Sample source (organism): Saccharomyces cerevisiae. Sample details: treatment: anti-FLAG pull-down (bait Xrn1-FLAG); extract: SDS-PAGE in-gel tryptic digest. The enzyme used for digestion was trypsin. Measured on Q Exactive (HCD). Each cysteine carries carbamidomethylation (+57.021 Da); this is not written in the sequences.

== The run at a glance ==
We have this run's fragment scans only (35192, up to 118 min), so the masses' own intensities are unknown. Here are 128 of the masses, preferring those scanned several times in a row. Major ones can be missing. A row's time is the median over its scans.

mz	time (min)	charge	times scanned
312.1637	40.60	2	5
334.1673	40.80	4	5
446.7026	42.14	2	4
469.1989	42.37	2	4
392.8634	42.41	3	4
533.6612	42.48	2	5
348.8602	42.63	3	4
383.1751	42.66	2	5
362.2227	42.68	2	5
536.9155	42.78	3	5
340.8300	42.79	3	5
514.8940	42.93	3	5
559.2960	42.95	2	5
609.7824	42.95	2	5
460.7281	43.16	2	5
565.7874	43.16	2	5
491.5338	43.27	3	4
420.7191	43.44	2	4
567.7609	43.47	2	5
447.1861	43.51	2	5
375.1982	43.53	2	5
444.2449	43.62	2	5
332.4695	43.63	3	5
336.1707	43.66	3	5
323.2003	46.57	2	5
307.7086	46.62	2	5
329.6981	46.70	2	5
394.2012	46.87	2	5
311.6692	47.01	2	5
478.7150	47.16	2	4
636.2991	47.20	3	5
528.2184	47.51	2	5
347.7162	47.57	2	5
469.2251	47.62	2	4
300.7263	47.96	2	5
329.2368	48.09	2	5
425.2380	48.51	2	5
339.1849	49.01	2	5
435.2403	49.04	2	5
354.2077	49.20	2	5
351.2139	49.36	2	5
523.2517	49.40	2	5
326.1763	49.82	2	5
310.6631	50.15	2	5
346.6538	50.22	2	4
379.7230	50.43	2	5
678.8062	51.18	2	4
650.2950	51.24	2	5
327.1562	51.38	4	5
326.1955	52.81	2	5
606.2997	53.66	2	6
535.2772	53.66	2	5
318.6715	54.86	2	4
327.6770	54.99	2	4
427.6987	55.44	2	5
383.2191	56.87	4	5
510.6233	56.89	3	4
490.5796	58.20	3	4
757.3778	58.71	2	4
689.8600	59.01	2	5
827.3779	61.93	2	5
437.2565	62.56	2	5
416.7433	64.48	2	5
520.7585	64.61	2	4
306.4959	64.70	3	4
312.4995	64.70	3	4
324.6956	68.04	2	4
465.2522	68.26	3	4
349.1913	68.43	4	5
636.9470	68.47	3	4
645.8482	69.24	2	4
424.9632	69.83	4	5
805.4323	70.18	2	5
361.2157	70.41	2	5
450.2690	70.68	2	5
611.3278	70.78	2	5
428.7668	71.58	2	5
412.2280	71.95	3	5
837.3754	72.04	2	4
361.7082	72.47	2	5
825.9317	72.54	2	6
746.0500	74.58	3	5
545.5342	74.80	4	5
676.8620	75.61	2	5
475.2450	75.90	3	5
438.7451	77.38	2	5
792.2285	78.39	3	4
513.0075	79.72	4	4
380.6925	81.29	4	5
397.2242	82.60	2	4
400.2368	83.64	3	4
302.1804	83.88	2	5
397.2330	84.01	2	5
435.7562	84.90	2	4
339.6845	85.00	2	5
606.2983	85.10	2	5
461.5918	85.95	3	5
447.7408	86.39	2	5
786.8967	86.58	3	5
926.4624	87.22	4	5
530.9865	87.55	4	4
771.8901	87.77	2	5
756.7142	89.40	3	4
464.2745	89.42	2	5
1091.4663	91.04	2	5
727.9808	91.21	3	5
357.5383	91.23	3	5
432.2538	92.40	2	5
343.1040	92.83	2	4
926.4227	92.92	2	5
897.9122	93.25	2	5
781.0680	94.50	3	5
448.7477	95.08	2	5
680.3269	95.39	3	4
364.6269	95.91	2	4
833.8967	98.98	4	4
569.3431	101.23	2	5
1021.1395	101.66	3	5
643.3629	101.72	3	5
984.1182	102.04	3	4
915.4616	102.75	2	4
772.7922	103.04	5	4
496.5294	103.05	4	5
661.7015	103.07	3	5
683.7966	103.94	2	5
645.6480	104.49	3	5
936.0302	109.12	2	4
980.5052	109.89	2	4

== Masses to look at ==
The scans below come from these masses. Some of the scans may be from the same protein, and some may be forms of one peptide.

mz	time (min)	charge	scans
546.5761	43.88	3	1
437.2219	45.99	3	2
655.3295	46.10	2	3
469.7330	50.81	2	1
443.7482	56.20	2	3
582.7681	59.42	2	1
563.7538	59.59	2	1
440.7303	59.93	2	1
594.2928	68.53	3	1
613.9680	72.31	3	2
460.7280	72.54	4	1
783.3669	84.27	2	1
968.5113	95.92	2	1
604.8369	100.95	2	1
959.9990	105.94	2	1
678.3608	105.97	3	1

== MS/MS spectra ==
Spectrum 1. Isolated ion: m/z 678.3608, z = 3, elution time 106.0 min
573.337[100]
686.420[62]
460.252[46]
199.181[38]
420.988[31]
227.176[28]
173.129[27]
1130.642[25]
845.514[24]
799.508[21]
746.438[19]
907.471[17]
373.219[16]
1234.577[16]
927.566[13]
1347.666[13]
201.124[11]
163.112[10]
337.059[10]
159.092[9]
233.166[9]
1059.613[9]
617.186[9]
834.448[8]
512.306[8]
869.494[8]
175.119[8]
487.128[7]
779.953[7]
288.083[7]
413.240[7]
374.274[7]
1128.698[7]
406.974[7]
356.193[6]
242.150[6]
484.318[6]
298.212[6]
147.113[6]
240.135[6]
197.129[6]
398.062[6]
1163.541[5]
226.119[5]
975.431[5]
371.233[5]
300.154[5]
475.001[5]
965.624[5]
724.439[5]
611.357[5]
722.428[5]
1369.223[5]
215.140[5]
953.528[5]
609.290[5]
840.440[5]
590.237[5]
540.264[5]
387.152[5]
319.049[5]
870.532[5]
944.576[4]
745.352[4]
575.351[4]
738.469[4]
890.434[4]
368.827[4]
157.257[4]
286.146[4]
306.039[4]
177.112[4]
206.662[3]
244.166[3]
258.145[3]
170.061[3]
Peptide: EKWTEFDGLGALIISPTR (high, 99%)
Fragment matches: 175.119 y1, 373.219 y3, 460.252 y4, 573.337 y5, 686.420 y6, 799.508 y7, 870.532 y8, 927.566 y9, 258.145 b2, 1163.541 b10, 1234.577 b11, 1347.666 b12, 356.193 y3-NH3, 240.135 b2-H2O, 975.431 b8-H2O, 173.129 IS-CO internal, 199.181 LI-CO internal, 201.124 IS internal, 227.176 LI internal, 242.150 LGA internal, 298.212 ALI internal, 159.092 imm. W

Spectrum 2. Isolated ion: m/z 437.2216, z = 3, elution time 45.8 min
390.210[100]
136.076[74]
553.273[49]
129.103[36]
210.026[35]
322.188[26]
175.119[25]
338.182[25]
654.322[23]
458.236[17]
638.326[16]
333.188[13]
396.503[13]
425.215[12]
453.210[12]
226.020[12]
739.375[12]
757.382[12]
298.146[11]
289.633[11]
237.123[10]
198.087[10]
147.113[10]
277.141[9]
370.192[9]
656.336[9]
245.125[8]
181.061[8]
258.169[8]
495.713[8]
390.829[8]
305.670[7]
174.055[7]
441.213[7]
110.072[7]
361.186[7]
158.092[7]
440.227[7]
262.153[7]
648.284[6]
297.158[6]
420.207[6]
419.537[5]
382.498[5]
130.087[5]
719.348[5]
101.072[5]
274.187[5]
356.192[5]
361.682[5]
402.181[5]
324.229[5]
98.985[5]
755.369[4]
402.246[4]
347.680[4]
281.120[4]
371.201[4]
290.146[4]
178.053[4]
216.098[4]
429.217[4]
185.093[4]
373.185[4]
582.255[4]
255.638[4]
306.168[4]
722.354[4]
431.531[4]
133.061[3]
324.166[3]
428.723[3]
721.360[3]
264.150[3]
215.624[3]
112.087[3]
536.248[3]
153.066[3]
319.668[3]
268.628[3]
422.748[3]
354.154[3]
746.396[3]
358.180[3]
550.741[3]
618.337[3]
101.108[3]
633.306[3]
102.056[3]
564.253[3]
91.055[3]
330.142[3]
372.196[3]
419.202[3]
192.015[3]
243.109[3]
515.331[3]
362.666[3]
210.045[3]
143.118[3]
Peptide: KQNSPTTYGASR (high, 99%)
Fragment matches: 175.119 y1, 262.153 y2, 333.188 y3, 390.210 y4, 553.273 y5, 277.141 y5^2+, 654.322 y6, 755.369 y7, 371.201 b3, 458.236 b4, 656.336 b6, 757.382 b7, 158.092 y1-NH3, 245.125 y2-NH3, 372.196 y4-H2O, 373.185 y4-NH3, 536.248 y5-NH3, 268.628 y5-NH3^2+, 440.227 b4-H2O, 441.213 b4-NH3, 638.326 b6-H2O, 319.668 b6-H2O^2+, 739.375 b7-H2O, 370.192 b7-H2O^2+, 101.108 a1, 185.093 SP internal, 198.087 GAS-H2O internal, 216.098 GAS internal, 243.109 QN internal, 330.142 QNS internal, 101.072 imm. Q, 112.087 imm. R-NH3, 136.076 imm. Y

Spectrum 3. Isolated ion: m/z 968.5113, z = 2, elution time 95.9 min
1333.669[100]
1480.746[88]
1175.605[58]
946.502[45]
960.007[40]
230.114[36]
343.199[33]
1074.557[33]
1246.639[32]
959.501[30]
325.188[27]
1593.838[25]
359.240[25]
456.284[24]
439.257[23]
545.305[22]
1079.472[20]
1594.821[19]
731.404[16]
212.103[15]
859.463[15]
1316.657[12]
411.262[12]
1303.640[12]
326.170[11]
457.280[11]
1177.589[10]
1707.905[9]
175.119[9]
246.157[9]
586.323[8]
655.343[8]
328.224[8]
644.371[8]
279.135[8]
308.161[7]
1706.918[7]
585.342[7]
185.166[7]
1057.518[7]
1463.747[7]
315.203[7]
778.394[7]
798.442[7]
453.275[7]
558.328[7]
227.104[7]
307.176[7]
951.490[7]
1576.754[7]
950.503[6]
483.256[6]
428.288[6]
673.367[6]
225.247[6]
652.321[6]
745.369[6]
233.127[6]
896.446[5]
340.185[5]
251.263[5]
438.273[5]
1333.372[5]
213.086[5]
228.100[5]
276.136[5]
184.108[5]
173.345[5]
Peptide: QTLLFSATQSQSVADLAR (high, 99%)
Fragment matches: 175.119 y1, 246.157 y2, 359.240 y3, 545.305 y5, 644.371 y6, 731.404 y7, 859.463 y8, 946.502 y9, 1074.557 y10, 1175.605 y11, 1246.639 y12, 1333.669 y13, 1480.746 y14, 1593.838 y15, 1706.918 y16, 230.114 b2, 343.199 b3, 456.284 b4, 1057.518 y10-NH3, 1316.657 y13-NH3, 212.103 b2-H2O, 213.086 b2-NH3, 325.188 b3-H2O, 326.170 b3-NH3, 438.273 b4-H2O, 439.257 b4-NH3, 585.342 b5-H2O, 586.323 b5-NH3, 673.367 b6-NH3, 315.203 a3, 428.288 a4, 959.501 prec-H2O^2+, 960.007 prec-NH3^2+, 328.224 TLL internal

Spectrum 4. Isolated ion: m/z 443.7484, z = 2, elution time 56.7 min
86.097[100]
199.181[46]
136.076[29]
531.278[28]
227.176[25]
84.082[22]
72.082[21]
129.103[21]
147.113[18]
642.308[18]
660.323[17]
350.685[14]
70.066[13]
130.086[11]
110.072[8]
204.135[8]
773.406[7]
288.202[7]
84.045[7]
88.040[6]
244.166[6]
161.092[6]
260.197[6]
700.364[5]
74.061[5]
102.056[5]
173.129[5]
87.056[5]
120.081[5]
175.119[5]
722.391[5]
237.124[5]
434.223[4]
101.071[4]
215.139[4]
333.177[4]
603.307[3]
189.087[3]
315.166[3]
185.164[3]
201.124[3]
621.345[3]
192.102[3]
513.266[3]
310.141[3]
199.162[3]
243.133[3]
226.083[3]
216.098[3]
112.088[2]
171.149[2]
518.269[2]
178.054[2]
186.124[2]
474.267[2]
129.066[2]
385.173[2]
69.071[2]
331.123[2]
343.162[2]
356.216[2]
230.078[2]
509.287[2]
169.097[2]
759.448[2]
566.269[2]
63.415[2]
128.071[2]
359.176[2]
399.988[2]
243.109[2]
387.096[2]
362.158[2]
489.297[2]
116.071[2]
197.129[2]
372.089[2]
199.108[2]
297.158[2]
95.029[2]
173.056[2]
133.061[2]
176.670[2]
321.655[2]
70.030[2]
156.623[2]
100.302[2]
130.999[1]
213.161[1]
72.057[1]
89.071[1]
Peptide: ILEPTEGK (high, 99%)
Fragment matches: 147.113 y1, 204.135 y2, 333.177 y3, 434.223 y4, 531.278 y5, 660.323 y6, 773.406 y7, 227.176 b2, 356.216 b3, 129.103 y1-H2O, 130.086 y1-NH3, 186.124 y2-H2O, 315.166 y3-H2O, 513.266 y5-H2O, 642.308 y6-H2O, 321.655 y6-H2O^2+, 199.181 a2, 199.108 PT internal, 215.139 LE-CO internal, 243.133 LE internal, 385.173 PTEG internal, 70.066 imm. P, 74.061 imm. T, 84.045 imm. E-H2O, 84.082 imm. K-NH3, 86.097 imm. L/I, 102.056 imm. E

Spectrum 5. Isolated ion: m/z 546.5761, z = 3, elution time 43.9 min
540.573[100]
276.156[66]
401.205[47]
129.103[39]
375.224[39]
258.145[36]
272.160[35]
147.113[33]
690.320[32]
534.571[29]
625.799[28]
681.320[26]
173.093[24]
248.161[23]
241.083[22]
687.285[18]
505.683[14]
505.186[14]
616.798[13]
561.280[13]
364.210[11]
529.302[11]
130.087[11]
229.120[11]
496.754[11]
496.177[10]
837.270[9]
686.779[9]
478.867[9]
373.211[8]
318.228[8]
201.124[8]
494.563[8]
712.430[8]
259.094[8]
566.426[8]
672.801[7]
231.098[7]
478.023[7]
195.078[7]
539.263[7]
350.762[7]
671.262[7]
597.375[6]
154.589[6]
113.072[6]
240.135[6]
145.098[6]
Peptide: EEEEEEKDRSETK (fairly high, 95%)
Fragment matches: 147.113 y1, 248.161 y2, 496.754 y8^2+, 561.280 y9^2+, 625.799 y10^2+, 690.320 y11^2+, 259.094 b2, 129.103 y1-H2O, 130.087 y1-NH3, 616.798 y10-H2O^2+, 681.320 y11-H2O^2+, 241.083 b2-H2O, 686.779 b11-H2O^2+, 231.098 a2, 540.573 prec-H2O^3+

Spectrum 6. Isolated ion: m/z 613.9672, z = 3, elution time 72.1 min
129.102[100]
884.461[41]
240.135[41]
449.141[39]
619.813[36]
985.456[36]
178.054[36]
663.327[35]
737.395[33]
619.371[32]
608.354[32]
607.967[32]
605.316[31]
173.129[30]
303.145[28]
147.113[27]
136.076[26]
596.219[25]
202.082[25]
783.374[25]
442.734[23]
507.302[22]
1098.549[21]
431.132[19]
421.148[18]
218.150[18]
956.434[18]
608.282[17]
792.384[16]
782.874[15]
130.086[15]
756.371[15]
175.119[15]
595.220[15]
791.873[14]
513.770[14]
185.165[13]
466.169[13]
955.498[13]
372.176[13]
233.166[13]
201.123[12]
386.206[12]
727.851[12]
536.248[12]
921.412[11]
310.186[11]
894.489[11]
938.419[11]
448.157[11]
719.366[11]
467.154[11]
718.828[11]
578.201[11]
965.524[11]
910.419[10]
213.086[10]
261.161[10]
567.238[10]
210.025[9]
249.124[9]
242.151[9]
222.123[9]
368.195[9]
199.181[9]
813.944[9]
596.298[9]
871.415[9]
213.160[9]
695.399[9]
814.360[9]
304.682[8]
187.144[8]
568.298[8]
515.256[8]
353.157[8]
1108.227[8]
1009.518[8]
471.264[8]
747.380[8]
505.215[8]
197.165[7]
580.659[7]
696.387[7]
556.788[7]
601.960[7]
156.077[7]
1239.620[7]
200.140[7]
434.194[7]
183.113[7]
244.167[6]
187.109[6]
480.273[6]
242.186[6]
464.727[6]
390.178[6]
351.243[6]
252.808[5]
Peptide: EKQESPDAAFETGFRK (high, 99%)
Fragment matches: 147.113 y1, 507.302 y4, 608.354 y5, 304.682 y5^2+, 737.395 y6, 884.461 y7, 442.734 y7^2+, 955.498 y8, 513.770 y9^2+, 619.813 y11^2+, 663.327 y12^2+, 727.851 y13^2+, 791.873 y14^2+, 386.206 b3, 515.256 b4, 814.360 b7, 956.434 b9, 129.102 y1-H2O, 130.086 y1-NH3, 1009.518 y9-NH3, 782.874 y14-H2O^2+, 783.374 y14-NH3^2+, 240.135 b2-H2O, 368.195 b3-H2O, 249.124 b4-H2O^2+, 434.194 b8-H2O^2+, 938.419 b9-H2O, 607.967 prec-H2O^3+, 608.282 prec-NH3^3+

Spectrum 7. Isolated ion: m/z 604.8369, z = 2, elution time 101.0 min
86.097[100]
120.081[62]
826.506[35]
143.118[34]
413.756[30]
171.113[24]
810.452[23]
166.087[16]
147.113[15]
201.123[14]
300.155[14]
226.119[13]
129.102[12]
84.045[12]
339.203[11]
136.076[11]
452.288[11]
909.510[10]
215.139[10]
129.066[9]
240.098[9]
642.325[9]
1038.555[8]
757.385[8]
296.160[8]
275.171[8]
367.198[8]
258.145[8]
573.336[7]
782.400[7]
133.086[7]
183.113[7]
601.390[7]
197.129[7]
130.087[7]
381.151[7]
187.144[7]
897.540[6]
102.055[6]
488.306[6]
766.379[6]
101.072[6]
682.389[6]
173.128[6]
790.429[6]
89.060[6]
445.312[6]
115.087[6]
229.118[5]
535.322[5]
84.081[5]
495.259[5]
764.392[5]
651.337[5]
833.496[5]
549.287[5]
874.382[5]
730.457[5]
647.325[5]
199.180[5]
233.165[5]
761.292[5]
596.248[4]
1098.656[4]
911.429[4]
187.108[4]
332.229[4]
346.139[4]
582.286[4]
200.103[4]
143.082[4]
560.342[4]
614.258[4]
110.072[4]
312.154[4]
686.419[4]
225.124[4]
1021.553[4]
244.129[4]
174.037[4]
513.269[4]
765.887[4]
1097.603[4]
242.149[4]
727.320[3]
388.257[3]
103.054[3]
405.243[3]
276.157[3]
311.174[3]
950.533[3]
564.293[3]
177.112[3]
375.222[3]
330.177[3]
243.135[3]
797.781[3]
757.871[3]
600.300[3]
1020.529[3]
Peptide: GIEVGAFFIQK (high, 99%)
Fragment matches: 147.113 y1, 275.171 y2, 388.257 y3, 535.322 y4, 682.389 y5, 810.452 y7, 909.510 y8, 1038.555 y9, 171.113 b2, 300.155 b3, 129.102 y1-H2O, 130.087 y1-NH3, 258.145 y2-NH3, 143.118 a2, 84.045 imm. E-H2O, 84.081 imm. K-NH3, 86.097 imm. L/I, 101.072 imm. Q, 102.055 imm. E, 120.081 imm. F
Probably co-isolated: ELAAQSLSLAPQILVEK (3+), giving 243.135 b2, 276.157 y2, 375.222 y3, 488.306 y4, 513.269 b5, 600.300 b6, 601.390 y5, 826.506 y7, 897.540 y8

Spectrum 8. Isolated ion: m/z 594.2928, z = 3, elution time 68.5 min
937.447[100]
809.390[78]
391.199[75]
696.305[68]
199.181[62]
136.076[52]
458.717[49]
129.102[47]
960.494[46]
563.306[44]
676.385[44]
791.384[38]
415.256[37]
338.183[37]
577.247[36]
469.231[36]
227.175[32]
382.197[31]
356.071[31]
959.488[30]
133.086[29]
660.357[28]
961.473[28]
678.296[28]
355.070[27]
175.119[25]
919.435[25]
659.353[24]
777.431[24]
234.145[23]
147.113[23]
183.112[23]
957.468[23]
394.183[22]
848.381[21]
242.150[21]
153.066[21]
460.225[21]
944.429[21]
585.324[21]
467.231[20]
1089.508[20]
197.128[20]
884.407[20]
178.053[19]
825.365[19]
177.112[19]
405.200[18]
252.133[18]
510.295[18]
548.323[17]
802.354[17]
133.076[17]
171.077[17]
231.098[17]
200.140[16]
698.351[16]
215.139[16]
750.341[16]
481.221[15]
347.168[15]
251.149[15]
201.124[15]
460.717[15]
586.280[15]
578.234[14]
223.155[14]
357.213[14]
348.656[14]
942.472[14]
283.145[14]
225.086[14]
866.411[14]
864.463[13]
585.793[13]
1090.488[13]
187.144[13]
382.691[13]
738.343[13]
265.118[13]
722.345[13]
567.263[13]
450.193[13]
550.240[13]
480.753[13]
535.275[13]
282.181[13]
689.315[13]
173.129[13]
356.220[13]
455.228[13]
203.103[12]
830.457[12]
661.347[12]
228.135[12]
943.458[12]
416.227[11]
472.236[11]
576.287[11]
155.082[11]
Peptide: KLDDSENNSTLSEISK picked at isotope +1 (fairly high, 90%)
Fragment matches: 147.113 y1, 234.145 y2, 563.306 y5, 676.385 y6, 777.431 y7, 864.463 y8, 357.213 b3, 472.236 b4, 802.354 b7, 129.102 y1-H2O, 659.353 y6-NH3, 960.494 y9-H2O, 961.473 y9-NH3, 480.753 y9-H2O^2+, 450.193 b8-NH3^2+, 660.357 y6-NH3 isotope

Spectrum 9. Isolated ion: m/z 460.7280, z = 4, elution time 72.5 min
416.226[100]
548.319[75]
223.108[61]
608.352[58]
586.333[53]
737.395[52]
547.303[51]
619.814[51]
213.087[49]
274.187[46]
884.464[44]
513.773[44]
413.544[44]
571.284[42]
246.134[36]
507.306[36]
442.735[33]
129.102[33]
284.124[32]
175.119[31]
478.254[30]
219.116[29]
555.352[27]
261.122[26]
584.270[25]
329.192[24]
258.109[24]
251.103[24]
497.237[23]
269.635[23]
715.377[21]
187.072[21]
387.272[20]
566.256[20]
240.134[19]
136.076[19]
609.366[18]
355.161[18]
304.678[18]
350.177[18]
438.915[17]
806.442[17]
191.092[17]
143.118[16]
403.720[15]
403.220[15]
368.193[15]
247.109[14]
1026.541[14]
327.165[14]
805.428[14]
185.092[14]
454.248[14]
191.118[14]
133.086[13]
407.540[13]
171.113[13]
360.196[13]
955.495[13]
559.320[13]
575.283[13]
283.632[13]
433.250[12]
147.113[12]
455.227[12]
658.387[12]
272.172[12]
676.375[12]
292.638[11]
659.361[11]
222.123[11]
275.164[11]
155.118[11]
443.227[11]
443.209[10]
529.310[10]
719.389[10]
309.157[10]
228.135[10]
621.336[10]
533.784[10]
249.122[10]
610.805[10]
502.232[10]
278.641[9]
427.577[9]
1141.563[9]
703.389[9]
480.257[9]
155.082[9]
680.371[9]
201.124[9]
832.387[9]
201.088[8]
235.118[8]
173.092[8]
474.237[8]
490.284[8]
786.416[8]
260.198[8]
Same neutral mass as scan 6, at another charge and at about the same time. Recurring here: that scan's y5, y5^2+, y6, y7, y7^2+, y8, y9^2+ and y11^2+.
Peptide: EKQESPDAAFETGFRK (high, 99%)
Fragment matches: 147.113 y1, 507.306 y4, 608.352 y5, 304.678 y5^2+, 737.395 y6, 884.464 y7, 442.735 y7^2+, 955.495 y8, 478.254 y8^2+, 1026.541 y9, 513.773 y9^2+, 1141.563 y10, 571.284 y10^2+, 619.814 y11^2+, 413.544 y11^3+, 129.102 y1-H2O, 490.284 y4-NH3, 719.389 y6-H2O, 360.196 y6-H2O^2+, 610.805 y11-H2O^2+, 240.134 b2-H2O, 368.193 b3-H2O, 185.092 b3-NH3^2+, 497.237 b4-H2O, 249.122 b4-H2O^2+, 584.270 b5-H2O, 292.638 b5-H2O^2+, 258.109 DAA internal, 284.124 PDA internal, 355.161 PDAA internal, 502.232 PDAAF internal

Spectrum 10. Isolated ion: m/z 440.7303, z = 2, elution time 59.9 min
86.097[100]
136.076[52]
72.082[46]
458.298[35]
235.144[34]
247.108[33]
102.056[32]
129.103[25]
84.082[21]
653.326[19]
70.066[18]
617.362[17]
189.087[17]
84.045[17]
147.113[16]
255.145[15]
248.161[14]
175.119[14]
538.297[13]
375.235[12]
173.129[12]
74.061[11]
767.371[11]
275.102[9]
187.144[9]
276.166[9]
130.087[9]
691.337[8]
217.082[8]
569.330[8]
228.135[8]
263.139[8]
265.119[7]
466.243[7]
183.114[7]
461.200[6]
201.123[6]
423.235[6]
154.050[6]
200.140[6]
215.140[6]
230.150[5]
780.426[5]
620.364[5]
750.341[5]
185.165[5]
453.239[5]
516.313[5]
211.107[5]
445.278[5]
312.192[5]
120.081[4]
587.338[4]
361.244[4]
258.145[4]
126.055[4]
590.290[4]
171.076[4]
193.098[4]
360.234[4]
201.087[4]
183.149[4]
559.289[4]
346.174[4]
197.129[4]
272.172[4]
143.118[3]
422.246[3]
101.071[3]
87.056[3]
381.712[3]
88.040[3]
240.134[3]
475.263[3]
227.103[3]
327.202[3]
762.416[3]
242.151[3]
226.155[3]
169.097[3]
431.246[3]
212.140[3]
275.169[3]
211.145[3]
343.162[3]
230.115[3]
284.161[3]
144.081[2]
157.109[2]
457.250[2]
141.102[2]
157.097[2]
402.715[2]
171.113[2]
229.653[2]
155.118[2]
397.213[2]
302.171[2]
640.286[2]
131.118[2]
Peptide: LNDYVTR (high, 99%)
Fragment matches: 175.119 y1, 276.166 y2, 375.235 y3, 538.297 y4, 653.326 y5, 767.371 y6, 228.135 b2, 343.162 b3, 157.109 y1-H2O, 750.341 y6-NH3, 211.107 b2-NH3, 200.140 a2, 72.082 imm. V, 74.061 imm. T, 86.097 imm. L/I, 87.056 imm. N, 88.040 imm. D, 136.076 imm. Y

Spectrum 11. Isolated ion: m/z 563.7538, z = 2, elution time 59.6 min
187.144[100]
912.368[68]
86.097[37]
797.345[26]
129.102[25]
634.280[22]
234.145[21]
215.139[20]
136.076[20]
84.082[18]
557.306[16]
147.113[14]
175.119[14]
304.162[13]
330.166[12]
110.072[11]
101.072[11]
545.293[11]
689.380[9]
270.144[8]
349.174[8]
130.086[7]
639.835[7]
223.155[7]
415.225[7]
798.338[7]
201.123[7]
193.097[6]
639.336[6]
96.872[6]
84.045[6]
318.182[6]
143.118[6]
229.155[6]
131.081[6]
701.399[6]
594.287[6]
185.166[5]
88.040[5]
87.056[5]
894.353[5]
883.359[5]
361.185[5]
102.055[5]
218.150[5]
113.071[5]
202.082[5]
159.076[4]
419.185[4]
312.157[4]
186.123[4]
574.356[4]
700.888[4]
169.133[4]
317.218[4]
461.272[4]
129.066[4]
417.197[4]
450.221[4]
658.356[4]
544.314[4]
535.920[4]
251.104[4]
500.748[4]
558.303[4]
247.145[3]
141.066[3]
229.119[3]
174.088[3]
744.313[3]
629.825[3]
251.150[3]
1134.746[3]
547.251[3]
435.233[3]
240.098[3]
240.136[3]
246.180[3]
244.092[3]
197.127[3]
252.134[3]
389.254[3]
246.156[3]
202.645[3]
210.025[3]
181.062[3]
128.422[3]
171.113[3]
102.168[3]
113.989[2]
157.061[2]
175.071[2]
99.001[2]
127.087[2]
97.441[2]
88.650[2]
Peptide: TLDYSQDER (high, 99%)
Fragment matches: 175.119 y1, 304.162 y2, 419.185 y3, 547.251 y4, 634.280 y5, 797.345 y6, 912.368 y7, 215.139 b2, 330.166 b3, 894.353 y7-H2O, 197.127 b2-H2O, 312.157 b3-H2O, 187.144 a2, 201.123 LD-CO internal, 229.119 LD internal, 244.092 QD internal, 251.104 YS internal, 84.045 imm. E-H2O, 86.097 imm. L/I, 88.040 imm. D, 101.072 imm. Q, 102.055 imm. E, 136.076 imm. Y

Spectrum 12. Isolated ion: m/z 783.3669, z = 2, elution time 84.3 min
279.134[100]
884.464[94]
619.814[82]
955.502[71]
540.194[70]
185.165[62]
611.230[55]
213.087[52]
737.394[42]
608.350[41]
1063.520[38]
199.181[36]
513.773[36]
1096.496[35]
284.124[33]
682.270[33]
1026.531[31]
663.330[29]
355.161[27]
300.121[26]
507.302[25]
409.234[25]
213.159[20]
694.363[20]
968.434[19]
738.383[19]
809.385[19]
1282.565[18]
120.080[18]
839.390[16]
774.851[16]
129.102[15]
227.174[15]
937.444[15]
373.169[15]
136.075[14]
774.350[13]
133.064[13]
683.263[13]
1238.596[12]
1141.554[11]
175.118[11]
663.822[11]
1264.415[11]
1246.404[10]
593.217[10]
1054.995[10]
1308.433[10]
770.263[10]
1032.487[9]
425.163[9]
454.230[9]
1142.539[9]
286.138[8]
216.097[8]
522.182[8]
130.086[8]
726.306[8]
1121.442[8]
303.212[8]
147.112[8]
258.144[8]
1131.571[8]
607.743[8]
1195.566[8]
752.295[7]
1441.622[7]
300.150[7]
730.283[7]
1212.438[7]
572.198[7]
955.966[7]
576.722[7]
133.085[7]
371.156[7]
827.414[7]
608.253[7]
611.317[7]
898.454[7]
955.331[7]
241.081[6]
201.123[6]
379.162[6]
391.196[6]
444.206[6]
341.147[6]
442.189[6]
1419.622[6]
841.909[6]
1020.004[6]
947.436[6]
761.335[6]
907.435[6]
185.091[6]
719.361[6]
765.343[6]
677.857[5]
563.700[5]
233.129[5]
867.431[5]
Relative to scan 6, this peptide measures about 274.16 Da lighter. Shared peaks include scan 6's y4, y5, y6, y7, y8, y9^2+, y11^2+ and y12^2+. Moved by the same mass: scan 6's b7 to 540.194 (b5 here), b9 to 682.270 (b7 here).
Peptide: (-17.03)-QESPDAAFETGFRK (high, 99%)
Fragment matches: 147.112 y1, 303.212 y2, 507.302 y4, 608.350 y5, 737.394 y6, 884.464 y7, 955.502 y8, 1026.531 y9, 513.773 y9^2+, 1141.554 y10, 1238.596 y11, 619.814 y11^2+, 663.330 y12^2+, 241.081 b2, 425.163 b4, 540.194 b5, 611.230 b6, 682.270 b7, 1419.622 b13, 129.102 y1-H2O, 130.086 y1-NH3, 867.431 y7-NH3, 522.182 b5-H2O, 593.217 b6-H2O, 213.087 a2, 300.121 a3, 774.350 prec-H2O^2+, 774.851 prec-NH3^2+, 185.091 SP internal, 284.124 PDA internal, 355.161 PDAA internal, 371.156 SPDA internal, 120.080 imm. F

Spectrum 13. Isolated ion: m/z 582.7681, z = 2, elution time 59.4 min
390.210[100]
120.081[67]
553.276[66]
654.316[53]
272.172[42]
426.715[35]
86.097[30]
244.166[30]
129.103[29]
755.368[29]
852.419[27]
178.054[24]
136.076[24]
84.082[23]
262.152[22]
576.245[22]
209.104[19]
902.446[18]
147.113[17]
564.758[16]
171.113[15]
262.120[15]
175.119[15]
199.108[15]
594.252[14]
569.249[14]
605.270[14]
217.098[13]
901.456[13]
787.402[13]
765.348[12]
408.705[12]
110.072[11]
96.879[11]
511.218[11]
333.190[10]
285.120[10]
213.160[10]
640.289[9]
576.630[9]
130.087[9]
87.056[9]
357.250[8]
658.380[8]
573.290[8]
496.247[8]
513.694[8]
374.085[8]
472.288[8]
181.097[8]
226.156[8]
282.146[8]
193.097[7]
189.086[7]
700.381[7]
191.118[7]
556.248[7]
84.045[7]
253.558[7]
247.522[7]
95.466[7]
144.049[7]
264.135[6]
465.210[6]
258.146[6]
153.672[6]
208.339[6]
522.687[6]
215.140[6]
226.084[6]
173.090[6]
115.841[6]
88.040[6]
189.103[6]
Against scan 2, this peptide measures about 145.12 Da lighter. Shared peaks include scan 2's y1, y2, y3, y4, y5, y6 and y7. Shifted by that mass: that scan's b3 to 226.084 (b2 here), b6 to 511.218 (b5 here).
Peptide: (-17.03)-QNSPTTYGASR (high, 99%)
Fragment matches: 175.119 y1, 262.152 y2, 333.190 y3, 390.210 y4, 553.276 y5, 654.316 y6, 755.368 y7, 852.419 y8, 426.715 y8^2+, 226.084 b2, 511.218 b5, 594.252 b6-H2O, 84.045 a1, 285.120 a3, 87.056 imm. N, 136.076 imm. Y

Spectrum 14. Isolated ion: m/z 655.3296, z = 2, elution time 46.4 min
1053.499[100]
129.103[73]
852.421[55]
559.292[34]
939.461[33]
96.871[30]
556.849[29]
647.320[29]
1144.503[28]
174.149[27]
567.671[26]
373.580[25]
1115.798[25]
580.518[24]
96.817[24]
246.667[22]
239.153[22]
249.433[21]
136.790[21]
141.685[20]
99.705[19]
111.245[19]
Peptide: KQNSPTTYGASR (fairly high, 90%)
Fragment matches: 852.421 y8, 939.461 y9, 1053.499 y10, 239.153 b2-H2O

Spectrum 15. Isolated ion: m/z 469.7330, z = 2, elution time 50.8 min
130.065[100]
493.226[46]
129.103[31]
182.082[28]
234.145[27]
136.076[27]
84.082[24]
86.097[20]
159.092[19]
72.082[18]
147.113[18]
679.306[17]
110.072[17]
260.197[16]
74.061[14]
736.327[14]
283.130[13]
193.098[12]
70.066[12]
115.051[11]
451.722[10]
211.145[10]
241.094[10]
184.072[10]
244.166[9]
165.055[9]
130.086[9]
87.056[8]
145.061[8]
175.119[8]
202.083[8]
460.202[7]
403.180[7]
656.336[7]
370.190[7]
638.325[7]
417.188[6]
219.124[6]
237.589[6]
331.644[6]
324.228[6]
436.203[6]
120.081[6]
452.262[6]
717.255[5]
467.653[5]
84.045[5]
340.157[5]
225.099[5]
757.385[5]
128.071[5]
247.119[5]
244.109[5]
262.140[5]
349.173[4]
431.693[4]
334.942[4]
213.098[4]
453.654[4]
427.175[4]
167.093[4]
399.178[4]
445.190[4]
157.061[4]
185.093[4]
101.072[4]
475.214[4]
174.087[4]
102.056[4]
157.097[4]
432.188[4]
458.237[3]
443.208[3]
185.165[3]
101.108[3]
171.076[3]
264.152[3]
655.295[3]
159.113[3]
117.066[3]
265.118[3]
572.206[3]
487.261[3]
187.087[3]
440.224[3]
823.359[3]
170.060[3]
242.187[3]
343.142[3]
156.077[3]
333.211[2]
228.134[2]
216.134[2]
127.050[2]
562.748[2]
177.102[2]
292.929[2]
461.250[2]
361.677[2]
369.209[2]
Peptide: unidentified

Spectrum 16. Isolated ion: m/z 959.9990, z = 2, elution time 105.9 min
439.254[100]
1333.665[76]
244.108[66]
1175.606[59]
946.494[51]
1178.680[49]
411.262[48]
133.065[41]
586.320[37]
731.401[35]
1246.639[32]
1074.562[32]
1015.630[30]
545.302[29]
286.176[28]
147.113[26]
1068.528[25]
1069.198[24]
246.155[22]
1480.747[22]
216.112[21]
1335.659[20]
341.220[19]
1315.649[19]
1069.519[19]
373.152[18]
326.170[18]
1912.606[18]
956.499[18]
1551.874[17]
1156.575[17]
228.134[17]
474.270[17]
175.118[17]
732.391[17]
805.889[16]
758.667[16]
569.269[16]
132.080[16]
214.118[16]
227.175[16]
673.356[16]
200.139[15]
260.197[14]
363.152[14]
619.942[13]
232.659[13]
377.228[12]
Relative to scan 3, this peptide measures about 17.02 Da lighter. Shared peaks include scan 3's y5, y7, y9, y10, y11, y12, y13 and y14. Shifted by that mass: that scan's b3 to 326.170, b4 to 439.254.
Peptide: (-17.03)-QTLLFSATQSQSVADLAR (high, 99%)
Fragment matches: 175.118 y1, 246.155 y2, 474.270 y4, 545.302 y5, 731.401 y7, 946.494 y9, 1074.562 y10, 1175.606 y11, 1246.639 y12, 1333.665 y13, 1480.747 y14, 326.170 b3, 439.254 b4, 586.320 b5, 673.356 b6, 1315.649 y13-H2O, 411.262 a4, 227.175 LL internal

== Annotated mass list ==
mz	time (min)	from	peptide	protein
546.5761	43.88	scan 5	EEEEEEKDRSETK	LEO1
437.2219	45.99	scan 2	KQNSPTTYGASR	LEO1
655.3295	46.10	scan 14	KQNSPTTYGASR	LEO1
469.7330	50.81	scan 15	unknown	-
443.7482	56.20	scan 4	ILEPTEGK	BPT1
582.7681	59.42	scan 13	(-17.03)-QNSPTTYGASR	LEO1
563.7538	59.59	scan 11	TLDYSQDER	SGD1
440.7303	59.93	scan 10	LNDYVTR	VPS35
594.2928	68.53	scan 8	KLDDSENNSTLSEISK picked at isotope +1	SGD1
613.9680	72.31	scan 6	EKQESPDAAFETGFRK	LEO1
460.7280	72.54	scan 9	EKQESPDAAFETGFRK	LEO1
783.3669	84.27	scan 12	(-17.03)-QESPDAAFETGFRK	LEO1
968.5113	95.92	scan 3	QTLLFSATQSQSVADLAR	HCA4 (or a close relative)
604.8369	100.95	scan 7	GIEVGAFFIQK	SGD1
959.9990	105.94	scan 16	(-17.03)-QTLLFSATQSQSVADLAR	HCA4 (or a close relative)
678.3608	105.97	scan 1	EKWTEFDGLGALIISPTR	HCA4 (or a close relative)

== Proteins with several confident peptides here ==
- Scans 1, 3 and 16: 2 peptides of ATP-dependent RNA helicase HCA4 (HCA4, P20448). These scans cover residues 106-123 and 220-237 of its 770 residues. Each could also come from a close relative.
- Scans 2, 5, 6, 9, 12, 13 and 14: 5 peptides of RNA polymerase-associated protein LEO1 (LEO1, P38439). These scans cover residues 354-380 and 438-450 of its 464 residues.
- Scans 7, 8 and 11: 3 peptides of Suppressor of glycerol defect protein 1 (SGD1, Q06132). These scans cover residues 19-27, 321-336 and 407-417 of its 899 residues.